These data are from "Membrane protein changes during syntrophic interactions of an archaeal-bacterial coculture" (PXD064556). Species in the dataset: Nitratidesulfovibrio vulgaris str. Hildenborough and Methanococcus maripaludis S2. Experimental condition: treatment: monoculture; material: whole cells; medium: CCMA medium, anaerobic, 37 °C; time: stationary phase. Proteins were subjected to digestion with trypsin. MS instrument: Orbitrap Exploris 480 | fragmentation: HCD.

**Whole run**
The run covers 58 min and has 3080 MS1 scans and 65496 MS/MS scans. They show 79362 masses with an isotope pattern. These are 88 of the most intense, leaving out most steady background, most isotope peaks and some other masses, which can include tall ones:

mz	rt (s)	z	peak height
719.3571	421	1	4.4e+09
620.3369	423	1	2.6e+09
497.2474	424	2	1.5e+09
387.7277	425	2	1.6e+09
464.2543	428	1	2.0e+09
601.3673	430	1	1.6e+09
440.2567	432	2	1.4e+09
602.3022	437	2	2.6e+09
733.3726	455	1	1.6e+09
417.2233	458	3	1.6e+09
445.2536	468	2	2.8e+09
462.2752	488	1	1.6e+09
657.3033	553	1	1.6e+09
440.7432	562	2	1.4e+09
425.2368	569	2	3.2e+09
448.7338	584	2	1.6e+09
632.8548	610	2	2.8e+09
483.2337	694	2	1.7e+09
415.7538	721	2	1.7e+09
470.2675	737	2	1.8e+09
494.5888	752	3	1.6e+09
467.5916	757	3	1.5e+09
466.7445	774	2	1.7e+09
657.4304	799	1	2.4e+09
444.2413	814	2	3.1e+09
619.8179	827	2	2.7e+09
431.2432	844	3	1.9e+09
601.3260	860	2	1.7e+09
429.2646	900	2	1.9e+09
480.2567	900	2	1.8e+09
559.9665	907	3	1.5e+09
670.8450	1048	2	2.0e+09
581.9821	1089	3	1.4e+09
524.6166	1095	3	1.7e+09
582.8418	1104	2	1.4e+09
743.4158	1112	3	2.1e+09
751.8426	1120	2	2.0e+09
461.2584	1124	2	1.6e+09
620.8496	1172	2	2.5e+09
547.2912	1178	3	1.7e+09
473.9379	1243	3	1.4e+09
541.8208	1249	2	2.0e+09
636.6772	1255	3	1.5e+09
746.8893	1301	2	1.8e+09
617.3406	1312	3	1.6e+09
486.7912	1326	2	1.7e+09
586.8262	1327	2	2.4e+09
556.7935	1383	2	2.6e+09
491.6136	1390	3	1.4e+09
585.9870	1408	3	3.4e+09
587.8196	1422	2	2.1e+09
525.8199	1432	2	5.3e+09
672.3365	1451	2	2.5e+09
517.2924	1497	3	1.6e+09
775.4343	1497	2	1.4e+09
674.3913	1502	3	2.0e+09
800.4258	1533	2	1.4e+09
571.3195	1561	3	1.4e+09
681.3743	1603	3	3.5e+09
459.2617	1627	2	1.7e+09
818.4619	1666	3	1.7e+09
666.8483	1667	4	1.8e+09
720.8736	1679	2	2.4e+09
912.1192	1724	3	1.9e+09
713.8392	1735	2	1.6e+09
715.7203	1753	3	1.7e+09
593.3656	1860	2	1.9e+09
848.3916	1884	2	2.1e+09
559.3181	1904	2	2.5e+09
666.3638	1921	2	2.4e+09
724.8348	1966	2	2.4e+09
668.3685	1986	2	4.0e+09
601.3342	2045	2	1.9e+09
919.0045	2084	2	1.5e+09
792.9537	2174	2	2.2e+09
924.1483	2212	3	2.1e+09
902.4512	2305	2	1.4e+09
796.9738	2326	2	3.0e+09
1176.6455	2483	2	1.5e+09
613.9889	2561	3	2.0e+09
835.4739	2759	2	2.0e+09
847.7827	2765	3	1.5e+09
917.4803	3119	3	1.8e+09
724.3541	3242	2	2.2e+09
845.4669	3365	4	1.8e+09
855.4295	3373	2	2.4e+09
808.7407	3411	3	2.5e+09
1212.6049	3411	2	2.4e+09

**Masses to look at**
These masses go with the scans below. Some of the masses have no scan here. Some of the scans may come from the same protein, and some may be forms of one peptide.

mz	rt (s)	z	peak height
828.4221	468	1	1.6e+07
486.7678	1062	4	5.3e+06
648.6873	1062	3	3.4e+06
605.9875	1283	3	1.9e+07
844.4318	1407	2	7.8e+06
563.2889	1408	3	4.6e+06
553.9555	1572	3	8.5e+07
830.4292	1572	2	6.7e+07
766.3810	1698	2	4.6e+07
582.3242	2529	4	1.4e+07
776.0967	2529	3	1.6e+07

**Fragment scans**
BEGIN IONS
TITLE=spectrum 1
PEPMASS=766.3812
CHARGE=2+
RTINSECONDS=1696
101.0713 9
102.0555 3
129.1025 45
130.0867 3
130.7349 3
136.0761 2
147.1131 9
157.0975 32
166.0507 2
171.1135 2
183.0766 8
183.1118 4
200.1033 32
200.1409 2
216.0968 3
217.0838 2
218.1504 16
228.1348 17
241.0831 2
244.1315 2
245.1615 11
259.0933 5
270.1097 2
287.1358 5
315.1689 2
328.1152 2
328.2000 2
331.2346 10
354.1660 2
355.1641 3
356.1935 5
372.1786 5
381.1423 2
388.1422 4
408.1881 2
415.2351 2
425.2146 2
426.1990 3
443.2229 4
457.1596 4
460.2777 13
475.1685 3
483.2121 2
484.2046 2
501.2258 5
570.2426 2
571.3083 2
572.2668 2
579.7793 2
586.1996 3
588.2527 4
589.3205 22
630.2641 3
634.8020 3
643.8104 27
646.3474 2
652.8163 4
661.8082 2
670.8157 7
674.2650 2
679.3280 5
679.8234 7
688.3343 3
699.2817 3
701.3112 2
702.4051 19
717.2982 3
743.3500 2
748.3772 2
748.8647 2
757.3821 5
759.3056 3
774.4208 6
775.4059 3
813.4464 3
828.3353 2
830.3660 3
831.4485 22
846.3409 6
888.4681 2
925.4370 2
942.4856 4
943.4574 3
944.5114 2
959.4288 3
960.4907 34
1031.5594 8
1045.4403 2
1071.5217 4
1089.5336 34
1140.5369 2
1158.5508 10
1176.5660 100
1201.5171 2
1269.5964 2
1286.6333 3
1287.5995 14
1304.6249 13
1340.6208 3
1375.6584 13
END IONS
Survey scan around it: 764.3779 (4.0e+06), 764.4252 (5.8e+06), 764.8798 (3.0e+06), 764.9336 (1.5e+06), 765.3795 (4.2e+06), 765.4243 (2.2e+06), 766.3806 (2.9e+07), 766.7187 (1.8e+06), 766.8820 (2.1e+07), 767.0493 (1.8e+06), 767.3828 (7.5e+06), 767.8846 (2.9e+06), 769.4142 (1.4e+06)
Annotation: 147.1131 y1 | 218.1504 y2 | 331.2346 y3 | 460.2777 y4 | 589.3205 y5 | 702.4051 y6 | 831.4485 y7 | 960.4907 y8 | 1089.5336 y9 | 1176.5660 y10 | 1304.6249 y11 | 652.8163 y11++ | 1375.6584 y12 | 688.3343 y12++ | 157.0975 b2 | 228.1348 b3 | 356.1935 b4 | 443.2229 b5 | 572.2668 b6 | 701.3112 b7 | 1201.5171 b11 | 130.0867 y1-NH3 | 571.3083 y5-H2O | 942.4856 y8-H2O | 943.4574 y8-NH3 | 1071.5217 y9-H2O | 1158.5508 y10-H2O | 579.7793 y10-H2O++ | 1287.5995 y11-NH3 | 643.8104 y11-H2O++ | 679.3280 y12-H2O++ | 679.8234 y12-NH3++ | 425.2146 b5-H2O | 426.1990 b5-NH3 | 925.4370 b9-H2O | 129.1025 a2 | 200.1409 a3 | 328.2000 a4 | 171.1135 internal VA | 200.1033 internal AQ | 216.0968 internal QS | 217.0838 internal SE | 241.0831 internal EE-H2O | 259.0933 internal EE | 287.1358 internal AQS | 354.1660 internal EEI-H2O | 372.1786 internal EEI | 475.1685 internal SEEE | 101.0713 Imm-Q | 102.0555 Imm-E
Best match: GVAQSEEEIEEIAK
Chance of being right: 0.99
Source protein: Arginine--tRNA ligase (argS, Q6LYG5)

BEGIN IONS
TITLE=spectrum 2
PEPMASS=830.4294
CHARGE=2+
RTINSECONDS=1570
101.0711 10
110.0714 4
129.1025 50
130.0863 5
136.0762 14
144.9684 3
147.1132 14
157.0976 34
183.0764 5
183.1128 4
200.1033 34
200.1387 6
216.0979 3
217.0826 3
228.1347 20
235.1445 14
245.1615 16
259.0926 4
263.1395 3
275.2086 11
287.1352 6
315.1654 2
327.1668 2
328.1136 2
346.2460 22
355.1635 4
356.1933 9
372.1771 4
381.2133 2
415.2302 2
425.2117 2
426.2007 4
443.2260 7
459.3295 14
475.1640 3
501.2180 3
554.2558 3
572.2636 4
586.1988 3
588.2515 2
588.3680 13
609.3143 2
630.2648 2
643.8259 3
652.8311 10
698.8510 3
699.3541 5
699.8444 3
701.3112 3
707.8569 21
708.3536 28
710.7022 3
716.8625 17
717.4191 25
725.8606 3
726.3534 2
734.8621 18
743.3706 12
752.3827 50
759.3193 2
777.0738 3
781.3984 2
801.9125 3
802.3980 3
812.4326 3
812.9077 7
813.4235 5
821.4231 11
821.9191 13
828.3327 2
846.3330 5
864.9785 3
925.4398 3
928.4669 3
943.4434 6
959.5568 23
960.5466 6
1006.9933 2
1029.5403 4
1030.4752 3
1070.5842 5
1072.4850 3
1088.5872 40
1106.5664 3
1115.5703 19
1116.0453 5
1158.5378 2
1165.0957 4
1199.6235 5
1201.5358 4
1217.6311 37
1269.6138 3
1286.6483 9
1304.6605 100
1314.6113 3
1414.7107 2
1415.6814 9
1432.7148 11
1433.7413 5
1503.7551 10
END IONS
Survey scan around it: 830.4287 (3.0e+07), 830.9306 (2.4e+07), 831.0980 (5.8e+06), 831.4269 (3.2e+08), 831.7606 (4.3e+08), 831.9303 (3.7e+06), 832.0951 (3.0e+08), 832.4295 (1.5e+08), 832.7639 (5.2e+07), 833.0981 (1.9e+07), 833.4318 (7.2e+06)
Against scan 1, the neutral mass is about 128.10 Da heavier. Recurring here: that scan's b2, b3, b4, b5, b6, b7, b11 and y1. Moved by the same mass: scan 1's y2 to 346.2460 (y3 here), y3 to 459.3295 (y4 here), y4 to 588.3680 (y5 here), y5 to 717.4191 (y6 here), y8 to 1088.5872 (y9 here).
Annotation: 147.1132 y1 | 275.2086 y2 | 346.2460 y3 | 459.3295 y4 | 588.3680 y5 | 717.4191 y6 | 1088.5872 y9 | 1217.6311 y10 | 609.3143 y10++ | 1304.6605 y11 | 652.8311 y11++ | 1432.7148 y12 | 716.8625 y12++ | 1503.7551 y13 | 752.3827 y13++ | 801.9125 y14++ | 157.0976 b2 | 228.1347 b3 | 356.1933 b4 | 443.2260 b5 | 572.2636 b6 | 701.3112 b7 | 943.4434 b9 | 1072.4850 b10 | 1201.5358 b11 | 1314.6113 b12 | 130.0863 y1-NH3 | 1070.5842 y9-H2O | 1199.6235 y10-H2O | 1286.6483 y11-H2O | 643.8259 y11-H2O++ | 1414.7107 y12-H2O | 1415.6814 y12-NH3 | 707.8569 y12-H2O++ | 708.3536 y12-NH3++ | 743.3706 y13-H2O++ | 425.2117 b5-H2O | 426.2007 b5-NH3 | 554.2558 b6-H2O | 129.1025 a2 | 200.1387 a3 | 415.2302 a5 | 821.4231 precursor-H2O++ | 821.9191 precursor-NH3++ | 200.1033 internal AQ | 216.0979 internal QS | 217.0826 internal SE | 259.0926 internal EE | 287.1352 internal AQS | 372.1771 internal EEI | 501.2180 internal EEEI | 101.0711 Imm-Q
Best match: GVAQSEEEIEEIAKK
Chance of being right: 0.99
Source protein: Arginine--tRNA ligase (argS, Q6LYG5)

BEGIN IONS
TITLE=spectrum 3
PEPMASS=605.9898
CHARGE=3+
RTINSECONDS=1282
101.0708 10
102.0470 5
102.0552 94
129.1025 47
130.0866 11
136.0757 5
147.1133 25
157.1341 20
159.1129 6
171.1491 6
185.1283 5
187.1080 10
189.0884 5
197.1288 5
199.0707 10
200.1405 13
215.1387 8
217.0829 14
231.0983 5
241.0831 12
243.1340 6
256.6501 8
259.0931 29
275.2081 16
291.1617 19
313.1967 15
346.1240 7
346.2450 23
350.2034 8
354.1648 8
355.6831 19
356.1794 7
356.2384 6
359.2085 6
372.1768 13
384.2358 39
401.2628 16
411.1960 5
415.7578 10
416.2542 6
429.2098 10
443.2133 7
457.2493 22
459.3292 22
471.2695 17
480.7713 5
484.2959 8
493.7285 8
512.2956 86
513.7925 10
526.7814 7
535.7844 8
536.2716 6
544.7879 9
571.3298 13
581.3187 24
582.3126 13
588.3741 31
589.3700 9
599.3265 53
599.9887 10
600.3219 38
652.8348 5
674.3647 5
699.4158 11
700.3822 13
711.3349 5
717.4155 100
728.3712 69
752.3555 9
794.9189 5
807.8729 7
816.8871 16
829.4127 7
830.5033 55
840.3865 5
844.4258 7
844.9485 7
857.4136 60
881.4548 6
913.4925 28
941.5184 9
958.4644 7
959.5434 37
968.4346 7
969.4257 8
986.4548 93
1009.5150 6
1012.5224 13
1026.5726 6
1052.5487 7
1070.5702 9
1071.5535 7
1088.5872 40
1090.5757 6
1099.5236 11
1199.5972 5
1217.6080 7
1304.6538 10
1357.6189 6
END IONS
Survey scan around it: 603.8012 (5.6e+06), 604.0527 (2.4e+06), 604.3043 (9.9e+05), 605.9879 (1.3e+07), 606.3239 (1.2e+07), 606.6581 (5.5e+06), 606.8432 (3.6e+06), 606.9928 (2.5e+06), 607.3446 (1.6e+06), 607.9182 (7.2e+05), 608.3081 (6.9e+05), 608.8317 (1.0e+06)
Against scan 2, this peptide measures about 156.10 Da heavier. Recurring here: scan 2's y2, y3, y4, y5, y6, y9, y11 and y11++. Moved by the same mass: that scan's b2 to 313.1967 (b3 here), b3 to 384.2358 (b4 here), b4 to 512.2956 (b5 here), b5 to 599.3265 (b6 here), b6 to 728.3712 (b7 here).
Annotation: 147.1133 y1 | 275.2081 y2 | 346.2450 y3 | 459.3292 y4 | 588.3741 y5 | 717.4155 y6 | 359.2085 y6++ | 830.5033 y7 | 415.7578 y7++ | 959.5434 y8 | 1088.5872 y9 | 544.7879 y9++ | 1304.6538 y11 | 652.8348 y11++ | 313.1967 b3 | 384.2358 b4 | 512.2956 b5 | 256.6501 b5++ | 599.3265 b6 | 728.3712 b7 | 857.4136 b8 | 429.2098 b8++ | 986.4548 b9 | 493.7285 b9++ | 1099.5236 b10 | 1357.6189 b12 | 129.1025 y1-H2O | 130.0866 y1-NH3 | 700.3822 y6-NH3 | 350.2034 y6-H2O++ | 941.5184 y8-H2O | 471.2695 y8-H2O++ | 1070.5702 y9-H2O | 1071.5535 y9-NH3 | 535.7844 y9-H2O++ | 581.3187 b6-H2O | 291.1617 b6-H2O++ | 711.3349 b7-NH3 | 355.6831 b7-H2O++ | 356.1794 b7-NH3++ | 840.3865 b8-NH3 | 968.4346 b9-H2O | 969.4257 b9-NH3 | 356.2384 a4 | 484.2959 a5 | 571.3298 a6 | 829.4127 a8 | 958.4644 a9 | 599.9887 precursor-H2O+++ | 157.1341 internal IA-CO | 185.1283 internal IA | 189.0884 internal SE-CO | 199.0707 internal SE-H2O | 200.1405 internal AK | 215.1387 internal EI-CO | 217.0829 internal SE | 231.0983 internal EE-CO | 241.0831 internal EE-H2O | 243.1340 internal EI | 259.0931 internal EE | 346.1240 internal SEE | 354.1648 internal EEI-H2O | 372.1768 internal EEI | 443.2133 internal EEIA | 101.0708 Imm-Q | 102.0552 Imm-E
Best match: RGVAQSEEEIEEIAKK
Chance of being right: 0.99
Source protein: Arginine--tRNA ligase (argS, Q6LYG5)

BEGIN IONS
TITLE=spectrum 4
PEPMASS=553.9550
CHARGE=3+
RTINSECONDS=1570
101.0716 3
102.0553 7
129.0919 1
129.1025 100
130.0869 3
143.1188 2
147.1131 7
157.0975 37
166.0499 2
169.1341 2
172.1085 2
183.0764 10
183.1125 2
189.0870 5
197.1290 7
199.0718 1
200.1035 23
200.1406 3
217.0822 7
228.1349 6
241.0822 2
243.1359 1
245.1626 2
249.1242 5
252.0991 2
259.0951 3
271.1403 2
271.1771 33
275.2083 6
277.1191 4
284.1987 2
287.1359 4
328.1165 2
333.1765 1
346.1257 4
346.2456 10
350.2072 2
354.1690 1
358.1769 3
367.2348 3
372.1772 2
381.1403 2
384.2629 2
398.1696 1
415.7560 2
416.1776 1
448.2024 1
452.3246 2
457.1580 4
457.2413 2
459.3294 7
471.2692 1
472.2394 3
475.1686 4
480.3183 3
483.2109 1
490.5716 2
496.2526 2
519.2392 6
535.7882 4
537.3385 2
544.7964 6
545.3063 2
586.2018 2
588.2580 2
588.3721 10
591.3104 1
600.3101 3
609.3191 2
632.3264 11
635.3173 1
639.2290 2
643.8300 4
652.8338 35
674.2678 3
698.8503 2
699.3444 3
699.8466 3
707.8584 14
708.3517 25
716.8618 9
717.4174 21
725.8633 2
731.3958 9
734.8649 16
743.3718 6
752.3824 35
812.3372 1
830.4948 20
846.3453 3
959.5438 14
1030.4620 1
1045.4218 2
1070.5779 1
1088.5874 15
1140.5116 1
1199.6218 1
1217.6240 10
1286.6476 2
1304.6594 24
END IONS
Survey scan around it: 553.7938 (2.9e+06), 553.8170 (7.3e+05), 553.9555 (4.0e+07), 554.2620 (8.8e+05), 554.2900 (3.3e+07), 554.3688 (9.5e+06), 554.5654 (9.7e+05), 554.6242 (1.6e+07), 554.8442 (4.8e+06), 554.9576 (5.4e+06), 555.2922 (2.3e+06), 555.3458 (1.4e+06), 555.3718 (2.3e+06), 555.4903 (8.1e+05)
The same neutral mass as scan 2, at another charge and at about the same time. Recurring here: scan 2's y6, y9, y10, y10++, y11, y11++, y12++ and y13++.
Annotation: 147.1131 y1 | 275.2083 y2 | 346.2456 y3 | 459.3294 y4 | 588.3721 y5 | 717.4174 y6 | 830.4948 y7 | 415.7560 y7++ | 959.5438 y8 | 1088.5874 y9 | 544.7964 y9++ | 1217.6240 y10 | 609.3191 y10++ | 1304.6594 y11 | 652.8338 y11++ | 716.8618 y12++ | 752.3824 y13++ | 157.0975 b2 | 228.1349 b3 | 130.0869 y1-NH3 | 350.2072 y6-H2O++ | 471.2692 y8-H2O++ | 1070.5779 y9-H2O | 535.7882 y9-H2O++ | 1199.6218 y10-H2O | 600.3101 y10-H2O++ | 1286.6476 y11-H2O | 643.8300 y11-H2O++ | 707.8584 y12-H2O++ | 708.3517 y12-NH3++ | 743.3718 y13-H2O++ | 812.3372 b8-H2O | 129.1025 a2 | 200.1406 a3 | 172.1085 internal AQ-CO | 189.0870 internal SE-CO | 199.0718 internal SE-H2O | 200.1035 internal AQ | 217.0822 internal SE | 241.0822 internal EE-H2O | 243.1359 internal EI | 259.0951 internal EE | 287.1359 internal AQS | 328.1165 internal SEE-H2O | 346.1257 internal SEE | 354.1690 internal EEI-H2O | 372.1772 internal EEI | 416.1776 internal AQSE | 475.1686 internal SEEE | 101.0716 Imm-Q | 102.0553 Imm-E
Best match: GVAQSEEEIEEIAKK
Chance of being right: 0.99
Source protein: Arginine--tRNA ligase (argS, Q6LYG5)

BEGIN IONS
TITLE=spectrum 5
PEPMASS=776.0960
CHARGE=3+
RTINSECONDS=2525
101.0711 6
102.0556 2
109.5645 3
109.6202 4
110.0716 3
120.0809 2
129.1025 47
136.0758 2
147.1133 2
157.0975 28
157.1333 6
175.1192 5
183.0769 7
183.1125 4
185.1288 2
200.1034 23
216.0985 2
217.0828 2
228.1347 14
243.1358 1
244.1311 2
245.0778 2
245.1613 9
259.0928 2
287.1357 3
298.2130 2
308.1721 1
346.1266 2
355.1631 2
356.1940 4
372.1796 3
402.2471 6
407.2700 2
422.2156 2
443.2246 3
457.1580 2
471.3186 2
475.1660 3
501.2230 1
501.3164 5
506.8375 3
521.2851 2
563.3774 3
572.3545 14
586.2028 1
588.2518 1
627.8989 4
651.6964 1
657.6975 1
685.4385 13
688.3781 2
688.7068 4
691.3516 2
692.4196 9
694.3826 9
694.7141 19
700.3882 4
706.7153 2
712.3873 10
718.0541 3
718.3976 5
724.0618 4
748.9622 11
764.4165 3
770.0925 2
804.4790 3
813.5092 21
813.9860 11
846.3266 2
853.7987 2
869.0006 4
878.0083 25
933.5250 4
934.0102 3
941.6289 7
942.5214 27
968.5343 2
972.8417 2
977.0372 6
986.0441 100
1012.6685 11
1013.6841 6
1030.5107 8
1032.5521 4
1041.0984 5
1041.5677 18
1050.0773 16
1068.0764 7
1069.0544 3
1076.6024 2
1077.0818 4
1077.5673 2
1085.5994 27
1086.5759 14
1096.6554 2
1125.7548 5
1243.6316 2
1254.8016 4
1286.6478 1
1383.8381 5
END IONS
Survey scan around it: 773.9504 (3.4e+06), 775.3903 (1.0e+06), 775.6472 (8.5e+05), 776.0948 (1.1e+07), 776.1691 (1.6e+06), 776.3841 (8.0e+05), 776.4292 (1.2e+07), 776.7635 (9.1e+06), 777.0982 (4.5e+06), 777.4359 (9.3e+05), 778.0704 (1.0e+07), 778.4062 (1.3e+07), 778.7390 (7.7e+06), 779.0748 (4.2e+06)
Relative to scan 2, the neutral mass is about 666.42 Da heavier. Shared peaks include scan 2's b2, b3, b4 and b5. Shifted by that mass: that scan's y2 to 941.6289 (y9 here), y3 to 1012.6685 (y10 here), y4 to 1125.7548 (y11 here), y5 to 1254.8016 (y12 here), y6 to 1383.8381 (y13 here).
Annotation: 175.1192 y1 | 402.2471 y4 | 501.3164 y5 | 572.3545 y6 | 685.4385 y7 | 407.2700 y8++ | 941.6289 y9 | 471.3186 y9++ | 1012.6685 y10 | 506.8375 y10++ | 1125.7548 y11 | 563.3774 y11++ | 1254.8016 y12 | 627.8989 y12++ | 1383.8381 y13 | 692.4196 y13++ | 748.9622 y14++ | 878.0083 y16++ | 942.5214 y17++ | 986.0441 y18++ | 1050.0773 y19++ | 700.3882 y19+++ | 1085.5994 y20++ | 724.0618 y20+++ | 157.0975 b2 | 228.1347 b3 | 356.1940 b4 | 443.2246 b5 | 804.4790 y15-H2O++ | 869.0006 y16-H2O++ | 933.5250 y17-H2O++ | 934.0102 y17-NH3++ | 977.0372 y18-H2O++ | 1041.5677 y19-NH3++ | 1077.0818 y20-NH3++ | 1068.0764 b21-NH3++ | 129.1025 a2 | 770.0925 precursor-H2O+++ | 157.1333 internal IA-CO | 185.1288 internal IA | 200.1034 internal AQ | 216.0985 internal QS | 217.0828 internal SE | 243.1358 internal EI | 259.0928 internal EE | 287.1357 internal AQS | 346.1266 internal SEE | 372.1796 internal EEI | 475.1660 internal SEEE | 501.2230 internal EEEI | 101.0711 Imm-Q | 102.0556 Imm-E
Best match: GVAQSEEEIEEIAKKIAVGAVR
Chance of being right: 0.99
Source protein: Arginine--tRNA ligase (argS, Q6LYG5)

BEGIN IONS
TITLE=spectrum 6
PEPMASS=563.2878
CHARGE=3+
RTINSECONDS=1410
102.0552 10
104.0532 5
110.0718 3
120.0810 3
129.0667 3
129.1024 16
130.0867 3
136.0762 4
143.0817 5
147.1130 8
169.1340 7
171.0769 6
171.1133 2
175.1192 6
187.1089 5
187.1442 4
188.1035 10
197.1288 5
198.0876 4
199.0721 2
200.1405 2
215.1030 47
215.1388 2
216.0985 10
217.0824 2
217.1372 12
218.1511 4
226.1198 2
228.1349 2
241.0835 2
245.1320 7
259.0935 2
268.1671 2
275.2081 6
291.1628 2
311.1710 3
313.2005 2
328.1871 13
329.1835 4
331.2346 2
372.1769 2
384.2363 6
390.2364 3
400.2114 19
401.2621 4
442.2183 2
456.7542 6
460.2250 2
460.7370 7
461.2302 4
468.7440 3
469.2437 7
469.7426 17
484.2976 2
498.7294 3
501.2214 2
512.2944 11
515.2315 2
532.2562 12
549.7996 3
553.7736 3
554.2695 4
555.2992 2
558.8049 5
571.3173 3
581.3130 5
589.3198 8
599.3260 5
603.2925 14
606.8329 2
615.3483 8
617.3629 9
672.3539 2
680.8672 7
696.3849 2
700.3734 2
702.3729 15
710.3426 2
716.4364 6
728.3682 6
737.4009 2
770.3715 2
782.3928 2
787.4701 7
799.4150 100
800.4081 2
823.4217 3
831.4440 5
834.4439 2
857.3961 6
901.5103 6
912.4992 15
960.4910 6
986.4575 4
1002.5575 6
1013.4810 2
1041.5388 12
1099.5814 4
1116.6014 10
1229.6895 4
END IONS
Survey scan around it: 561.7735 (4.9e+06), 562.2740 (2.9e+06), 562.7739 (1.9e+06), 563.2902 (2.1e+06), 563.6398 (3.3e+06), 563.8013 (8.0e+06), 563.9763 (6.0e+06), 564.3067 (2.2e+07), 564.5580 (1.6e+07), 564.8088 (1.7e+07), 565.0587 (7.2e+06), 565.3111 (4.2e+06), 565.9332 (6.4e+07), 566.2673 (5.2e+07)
Relative to scan 3, the neutral mass is about 128.11 Da lighter. Shared peaks include that scan's b3, b4, b5, b6, b7, b9 and y1. Moved by the same mass: that scan's y6 to 589.3198 (y5 here), y8 to 831.4440 (y7 here), y9 to 960.4910 (y8 here).
Annotation: 147.1130 y1 | 218.1511 y2 | 331.2346 y3 | 589.3198 y5 | 831.4440 y7 | 960.4910 y8 | 313.2005 b3 | 384.2363 b4 | 512.2944 b5 | 599.3260 b6 | 728.3682 b7 | 986.4575 b9 | 129.1024 y1-H2O | 130.0867 y1-NH3 | 200.1405 y2-H2O | 581.3130 b6-H2O | 291.1628 b6-H2O++ | 484.2976 a5 | 700.3734 a7 | 102.0552 Imm-E
Best match: RGVAQSEEEIEEIAK
Chance of being right: 0.90
Source protein: Arginine--tRNA ligase (argS, Q6LYG5)

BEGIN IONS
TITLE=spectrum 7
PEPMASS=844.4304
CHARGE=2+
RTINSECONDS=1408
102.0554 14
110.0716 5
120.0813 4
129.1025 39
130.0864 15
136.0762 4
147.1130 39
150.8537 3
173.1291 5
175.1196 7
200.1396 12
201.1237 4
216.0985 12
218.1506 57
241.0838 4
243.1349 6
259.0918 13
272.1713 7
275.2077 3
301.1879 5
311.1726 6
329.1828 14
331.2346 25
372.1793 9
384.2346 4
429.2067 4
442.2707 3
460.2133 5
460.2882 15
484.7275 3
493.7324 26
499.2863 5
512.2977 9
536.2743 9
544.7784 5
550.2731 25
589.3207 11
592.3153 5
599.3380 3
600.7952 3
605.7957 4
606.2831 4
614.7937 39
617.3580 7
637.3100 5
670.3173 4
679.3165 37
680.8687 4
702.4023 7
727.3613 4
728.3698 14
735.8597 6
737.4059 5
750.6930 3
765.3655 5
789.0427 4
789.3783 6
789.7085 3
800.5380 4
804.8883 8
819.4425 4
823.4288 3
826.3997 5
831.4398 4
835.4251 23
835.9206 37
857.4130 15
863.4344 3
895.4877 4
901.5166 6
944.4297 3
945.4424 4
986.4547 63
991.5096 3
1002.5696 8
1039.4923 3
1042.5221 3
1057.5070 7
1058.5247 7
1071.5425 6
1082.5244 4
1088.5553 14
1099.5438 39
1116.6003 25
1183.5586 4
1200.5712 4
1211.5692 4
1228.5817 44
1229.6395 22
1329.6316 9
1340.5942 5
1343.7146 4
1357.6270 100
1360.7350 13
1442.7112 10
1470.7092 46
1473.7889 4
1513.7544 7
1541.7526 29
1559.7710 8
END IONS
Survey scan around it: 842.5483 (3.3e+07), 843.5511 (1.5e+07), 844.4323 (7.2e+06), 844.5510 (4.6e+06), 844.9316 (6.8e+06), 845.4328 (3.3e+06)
Same neutral mass as scan 6, at another charge and at about the same time. Shared peaks include scan 6's b5, b7, b9, y1, y2, y3, y5 and y7.
Annotation: 147.1130 y1 | 218.1506 y2 | 331.2346 y3 | 589.3207 y5 | 702.4023 y6 | 831.4398 y7 | 384.2346 b4 | 512.2977 b5 | 728.3698 b7 | 857.4130 b8 | 429.2067 b8++ | 986.4547 b9 | 493.7324 b9++ | 1099.5438 b10 | 550.2731 b10++ | 1228.5817 b11 | 614.7937 b11++ | 1357.6270 b12 | 679.3165 b12++ | 1470.7092 b13 | 735.8597 b13++ | 1541.7526 b14 | 129.1025 y1-H2O | 130.0864 y1-NH3 | 200.1396 y2-H2O | 201.1237 y2-NH3 | 442.2707 y4-H2O | 1513.7544 y14-H2O | 484.7275 b9-H2O++ | 605.7957 b11-H2O++ | 606.2831 b11-NH3++ | 1340.5942 b12-NH3 | 670.3173 b12-H2O++ | 1071.5425 a10 | 1329.6316 a12 | 1442.7112 a13 | 835.4251 precursor-H2O++ | 835.9206 precursor-NH3++ | 241.0838 internal EE-H2O | 243.1349 internal EI | 259.0918 internal EE | 372.1793 internal EEI | 102.0554 Imm-E
Best match: RGVAQSEEEIEEIAK
Chance of being right: 0.99
Source protein: Arginine--tRNA ligase (argS, Q6LYG5)
Probable second peptide in the scan: NTLMINTNAVNIDKK (2+, m/z 844.96): 216.0985 b2 | 275.2077 y2 | 329.1828 b3 | 901.5166 y8 | 1116.6003 y10 | 1360.7350 y12

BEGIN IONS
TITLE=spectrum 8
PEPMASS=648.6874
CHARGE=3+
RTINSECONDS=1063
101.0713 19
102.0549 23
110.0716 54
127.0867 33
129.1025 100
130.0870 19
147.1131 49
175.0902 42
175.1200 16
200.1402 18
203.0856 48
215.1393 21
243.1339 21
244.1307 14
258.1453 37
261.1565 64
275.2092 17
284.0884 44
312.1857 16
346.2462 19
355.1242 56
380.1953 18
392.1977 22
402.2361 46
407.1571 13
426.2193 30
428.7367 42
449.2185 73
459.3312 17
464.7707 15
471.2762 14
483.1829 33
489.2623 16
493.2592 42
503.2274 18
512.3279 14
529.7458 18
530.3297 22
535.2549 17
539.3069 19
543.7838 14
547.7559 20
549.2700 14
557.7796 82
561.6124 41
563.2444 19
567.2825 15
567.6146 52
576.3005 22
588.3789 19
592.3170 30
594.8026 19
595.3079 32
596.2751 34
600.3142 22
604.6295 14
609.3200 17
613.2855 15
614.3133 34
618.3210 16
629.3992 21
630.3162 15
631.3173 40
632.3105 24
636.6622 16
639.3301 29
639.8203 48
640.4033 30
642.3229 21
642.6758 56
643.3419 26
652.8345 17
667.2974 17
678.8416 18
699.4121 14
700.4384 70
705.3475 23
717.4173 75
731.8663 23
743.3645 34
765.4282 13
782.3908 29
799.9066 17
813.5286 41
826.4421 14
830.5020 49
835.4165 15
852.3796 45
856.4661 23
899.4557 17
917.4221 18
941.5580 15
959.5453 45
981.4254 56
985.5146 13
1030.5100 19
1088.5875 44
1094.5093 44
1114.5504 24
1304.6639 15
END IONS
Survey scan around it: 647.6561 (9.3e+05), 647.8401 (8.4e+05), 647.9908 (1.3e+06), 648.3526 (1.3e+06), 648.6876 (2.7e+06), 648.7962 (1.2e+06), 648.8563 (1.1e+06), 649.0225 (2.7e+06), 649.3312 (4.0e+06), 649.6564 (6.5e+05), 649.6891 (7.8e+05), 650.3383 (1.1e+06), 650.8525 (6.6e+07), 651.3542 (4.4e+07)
Relative to scan 3, the neutral mass is about 128.09 Da heavier. The peaks in common include scan 3's y4, y5, y6, y7, y8, y9, y11 and y11++. Moved by the same mass, divided by the ion's charge: that scan's b4 to 512.3279 (b5 here), b7 to 856.4661 (b8 here), b8 to 985.5146 (b9 here), b8++ to 493.2592 (b9++ here), b9 to 1114.5504 (b10 here).
Annotation: 147.1131 y1 | 275.2092 y2 | 346.2462 y3 | 459.3312 y4 | 588.3789 y5 | 717.4173 y6 | 830.5020 y7 | 959.5453 y8 | 1088.5875 y9 | 609.3200 y10++ | 1304.6639 y11 | 652.8345 y11++ | 512.3279 b5 | 856.4661 b8 | 428.7367 b8++ | 985.5146 b9 | 493.2592 b9++ | 1114.5504 b10 | 557.7796 b10++ | 678.8416 b12++ | 743.3645 b13++ | 799.9066 b14++ | 835.4165 b15++ | 129.1025 y1-H2O | 130.0870 y1-NH3 | 699.4121 y6-H2O | 600.3142 y10-H2O++ | 312.1857 b6-NH3++ | 549.2700 b10-NH3++ | 642.6758 precursor-H2O+++ | 101.0713 Imm-Q | 102.0549 Imm-E
Best match: KRGVAQSEEEIEEIAKK
Chance of being right: 0.99
Source protein: Arginine--tRNA ligase (argS, Q6LYG5)
Probable second peptide in the scan: AMLEM[Oxidation]ESDNLK (2+, m/z 648.80): 203.0856 b2 | 576.3005 y5 | 705.3475 y6 | 852.3796 y7 | 981.4254 y8 | 1094.5093 y9

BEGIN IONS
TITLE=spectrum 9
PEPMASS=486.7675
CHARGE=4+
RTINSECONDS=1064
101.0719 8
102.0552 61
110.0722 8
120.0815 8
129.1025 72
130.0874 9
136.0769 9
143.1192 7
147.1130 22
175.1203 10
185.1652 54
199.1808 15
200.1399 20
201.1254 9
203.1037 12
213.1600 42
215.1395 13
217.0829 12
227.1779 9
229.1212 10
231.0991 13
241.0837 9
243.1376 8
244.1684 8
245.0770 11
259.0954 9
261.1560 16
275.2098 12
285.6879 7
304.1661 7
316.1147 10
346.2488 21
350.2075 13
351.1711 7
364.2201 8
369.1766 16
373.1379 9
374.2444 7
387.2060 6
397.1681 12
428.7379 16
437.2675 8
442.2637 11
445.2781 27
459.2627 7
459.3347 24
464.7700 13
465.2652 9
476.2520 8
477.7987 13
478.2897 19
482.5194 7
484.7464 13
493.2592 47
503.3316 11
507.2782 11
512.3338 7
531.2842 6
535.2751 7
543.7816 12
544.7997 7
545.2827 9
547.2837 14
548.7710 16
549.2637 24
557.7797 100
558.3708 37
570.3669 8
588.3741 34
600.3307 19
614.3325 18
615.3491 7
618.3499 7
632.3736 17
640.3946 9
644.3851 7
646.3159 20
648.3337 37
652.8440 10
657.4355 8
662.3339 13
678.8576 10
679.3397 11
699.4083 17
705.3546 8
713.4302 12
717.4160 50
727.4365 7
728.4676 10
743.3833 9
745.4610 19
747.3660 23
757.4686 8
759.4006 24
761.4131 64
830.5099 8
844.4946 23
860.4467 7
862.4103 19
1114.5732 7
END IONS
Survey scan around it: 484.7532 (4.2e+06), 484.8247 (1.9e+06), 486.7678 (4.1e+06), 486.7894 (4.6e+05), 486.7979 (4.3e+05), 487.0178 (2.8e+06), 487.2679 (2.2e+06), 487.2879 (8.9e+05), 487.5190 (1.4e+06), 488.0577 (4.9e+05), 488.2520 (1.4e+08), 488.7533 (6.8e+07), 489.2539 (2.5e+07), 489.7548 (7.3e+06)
The same neutral mass as scan 8, in a different charge state and at about the same time. Recurring here: scan 8's y1, y2, y3, y4, y5, y6, y7 and y11++.
Annotation: 147.1130 y1 | 275.2098 y2 | 346.2488 y3 | 459.3347 y4 | 588.3741 y5 | 717.4160 y6 | 830.5099 y7 | 544.7997 y9++ | 652.8440 y11++ | 512.3338 b5 | 640.3946 b6 | 727.4365 b7 | 364.2201 b7++ | 428.7379 b8++ | 493.2592 b9++ | 1114.5732 b10 | 557.7797 b10++ | 614.3325 b11++ | 678.8576 b12++ | 129.1025 y1-H2O | 130.0874 y1-NH3 | 570.3669 y5-H2O | 285.6879 y5-H2O++ | 699.4083 y6-H2O | 350.2075 y6-H2O++ | 743.3833 y13-H2O++ | 484.7464 b9-NH3++ | 548.7710 b10-H2O++ | 549.2637 b10-NH3++ | 482.5194 precursor-NH3++++ | 101.0719 Imm-Q | 102.0552 Imm-E
Best match: KRGVAQSEEEIEEIAKK
Chance of being right: 0.99
Source protein: Arginine--tRNA ligase (argS, Q6LYG5)

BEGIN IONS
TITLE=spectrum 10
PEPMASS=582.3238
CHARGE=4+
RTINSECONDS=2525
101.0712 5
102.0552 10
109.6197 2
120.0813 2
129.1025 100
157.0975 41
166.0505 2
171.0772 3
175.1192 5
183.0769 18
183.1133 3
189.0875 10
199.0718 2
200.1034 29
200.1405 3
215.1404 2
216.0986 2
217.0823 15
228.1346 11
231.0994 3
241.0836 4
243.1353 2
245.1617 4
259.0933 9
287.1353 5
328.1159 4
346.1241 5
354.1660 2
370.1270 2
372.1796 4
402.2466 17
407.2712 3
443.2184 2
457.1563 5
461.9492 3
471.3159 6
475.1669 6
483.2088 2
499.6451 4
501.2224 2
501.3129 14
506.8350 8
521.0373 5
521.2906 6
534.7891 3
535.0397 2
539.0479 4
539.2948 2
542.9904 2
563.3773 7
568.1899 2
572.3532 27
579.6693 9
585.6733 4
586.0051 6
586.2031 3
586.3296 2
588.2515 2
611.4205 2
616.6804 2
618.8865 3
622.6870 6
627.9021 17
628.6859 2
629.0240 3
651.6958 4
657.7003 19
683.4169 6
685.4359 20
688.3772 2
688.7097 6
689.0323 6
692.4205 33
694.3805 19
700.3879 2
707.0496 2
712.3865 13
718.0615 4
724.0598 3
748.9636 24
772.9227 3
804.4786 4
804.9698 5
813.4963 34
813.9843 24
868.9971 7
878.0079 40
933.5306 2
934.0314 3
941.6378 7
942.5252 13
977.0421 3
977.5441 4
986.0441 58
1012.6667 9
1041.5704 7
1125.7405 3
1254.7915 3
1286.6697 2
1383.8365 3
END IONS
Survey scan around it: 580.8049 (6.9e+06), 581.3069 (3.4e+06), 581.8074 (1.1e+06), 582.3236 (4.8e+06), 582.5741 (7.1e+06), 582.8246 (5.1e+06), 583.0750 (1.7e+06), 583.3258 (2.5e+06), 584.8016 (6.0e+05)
Same neutral mass as scan 5, at another charge and at about the same time. Shared peaks include scan 5's y13, y13++, y14++, y16++, y17++, y18++, y19+++ and y20+++.
Annotation: 175.1192 y1 | 402.2466 y4 | 501.3129 y5 | 572.3532 y6 | 685.4359 y7 | 407.2712 y8++ | 941.6378 y9 | 471.3159 y9++ | 1012.6667 y10 | 506.8350 y10++ | 1125.7405 y11 | 563.3773 y11++ | 1254.7915 y12 | 627.9021 y12++ | 1383.8365 y13 | 692.4205 y13++ | 461.9492 y13+++ | 748.9636 y14++ | 499.6451 y14+++ | 878.0079 y16++ | 585.6733 y16+++ | 942.5252 y17++ | 628.6859 y17+++ | 986.0441 y18++ | 657.7003 y18+++ | 700.3879 y19+++ | 724.0598 y20+++ | 157.0975 b2 | 228.1346 b3 | 718.0615 b21+++ | 618.8865 y12-H2O++ | 683.4169 y13-H2O++ | 804.4786 y15-H2O++ | 804.9698 y15-NH3++ | 868.9971 y16-H2O++ | 933.5306 y17-H2O++ | 977.0421 y18-H2O++ | 1041.5704 y19-NH3++ | 129.1025 a2 | 200.1405 a3 | 189.0875 internal SE-CO | 199.0718 internal SE-H2O | 200.1034 internal AQ | 215.1404 internal EI-CO | 216.0986 internal QS | 217.0823 internal SE | 231.0994 internal EE-CO | 241.0836 internal EE-H2O | 243.1353 internal EI | 259.0933 internal EE | 287.1353 internal AQS | 328.1159 internal SEE-H2O | 346.1241 internal SEE | 354.1660 internal EEI-H2O | 372.1796 internal EEI | 475.1669 internal SEEE | 501.2224 internal EEEI | 101.0712 Imm-Q | 102.0552 Imm-E | 586.0051 y16+++ iso1 | 629.0240 y17+++ iso1 | 934.0314 y17-H2O++ iso1 | 977.5441 y18-H2O++ iso1
Best match: GVAQSEEEIEEIAKKIAVGAVR
Chance of being right: 0.99
Source protein: Arginine--tRNA ligase (argS, Q6LYG5)

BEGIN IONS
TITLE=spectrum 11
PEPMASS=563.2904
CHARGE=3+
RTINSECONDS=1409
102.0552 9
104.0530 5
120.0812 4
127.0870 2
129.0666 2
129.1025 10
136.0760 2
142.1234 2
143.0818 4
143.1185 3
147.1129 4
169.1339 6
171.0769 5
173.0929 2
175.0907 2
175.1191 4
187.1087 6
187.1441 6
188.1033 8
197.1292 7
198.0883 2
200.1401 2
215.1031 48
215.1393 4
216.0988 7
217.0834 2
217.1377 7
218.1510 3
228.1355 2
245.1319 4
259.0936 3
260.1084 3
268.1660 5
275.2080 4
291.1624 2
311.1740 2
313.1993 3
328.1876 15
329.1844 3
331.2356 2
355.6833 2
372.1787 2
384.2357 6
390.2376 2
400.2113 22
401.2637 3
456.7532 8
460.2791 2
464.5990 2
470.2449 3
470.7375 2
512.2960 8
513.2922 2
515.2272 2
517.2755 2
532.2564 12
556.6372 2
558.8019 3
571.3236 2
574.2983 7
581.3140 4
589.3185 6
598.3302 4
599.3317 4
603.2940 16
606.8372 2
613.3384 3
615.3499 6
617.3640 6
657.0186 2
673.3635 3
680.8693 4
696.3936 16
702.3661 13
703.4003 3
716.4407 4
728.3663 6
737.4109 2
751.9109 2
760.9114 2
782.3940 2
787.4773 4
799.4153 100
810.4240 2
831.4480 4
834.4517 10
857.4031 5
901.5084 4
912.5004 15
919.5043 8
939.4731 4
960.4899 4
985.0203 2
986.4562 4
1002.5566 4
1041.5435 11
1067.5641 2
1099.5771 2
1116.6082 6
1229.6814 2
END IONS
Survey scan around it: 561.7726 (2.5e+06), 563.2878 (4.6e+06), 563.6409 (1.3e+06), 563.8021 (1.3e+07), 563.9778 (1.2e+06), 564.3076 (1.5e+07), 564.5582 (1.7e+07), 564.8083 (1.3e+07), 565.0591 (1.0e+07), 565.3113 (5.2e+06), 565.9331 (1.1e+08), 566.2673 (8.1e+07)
Same neutral mass as scan 7, in a different charge state and at about the same time. The peaks in common include that scan's b7, b8, b9, y1, y2, y3, y5 and y7.
Annotation: 147.1129 y1 | 218.1510 y2 | 331.2356 y3 | 460.2791 y4 | 589.3185 y5 | 831.4480 y7 | 960.4899 y8 | 313.1993 b3 | 384.2357 b4 | 512.2960 b5 | 599.3317 b6 | 728.3663 b7 | 857.4031 b8 | 986.4562 b9 | 129.1025 y1-H2O | 200.1401 y2-H2O | 581.3140 b6-H2O | 291.1624 b6-H2O++ | 355.6833 b7-H2O++ | 102.0552 Imm-E
Best match: RGVAQSEEEIEEIAK
Chance of being right: 0.90
Source protein: Arginine--tRNA ligase (argS, Q6LYG5)

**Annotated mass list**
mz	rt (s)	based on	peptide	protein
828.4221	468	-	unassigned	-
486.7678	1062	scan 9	KRGVAQSEEEIEEIAKK	argS
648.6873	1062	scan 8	KRGVAQSEEEIEEIAKK	argS
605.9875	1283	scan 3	RGVAQSEEEIEEIAKK	argS
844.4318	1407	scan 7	RGVAQSEEEIEEIAK	argS
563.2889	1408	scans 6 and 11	RGVAQSEEEIEEIAK	argS
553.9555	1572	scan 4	GVAQSEEEIEEIAKK	argS
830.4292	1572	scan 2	GVAQSEEEIEEIAKK	argS
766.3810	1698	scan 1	GVAQSEEEIEEIAK	argS
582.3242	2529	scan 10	GVAQSEEEIEEIAKKIAVGAVR	argS
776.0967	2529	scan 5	GVAQSEEEIEEIAKKIAVGAVR	argS

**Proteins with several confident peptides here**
- Scans 1, 2, 3, 4, 5, 6, 7, 8, 9, 10 and 11: 6 peptides of Arginine--tRNA ligase (argS, Q6LYG5). These scans cover residues 398-421 of its 566 residues.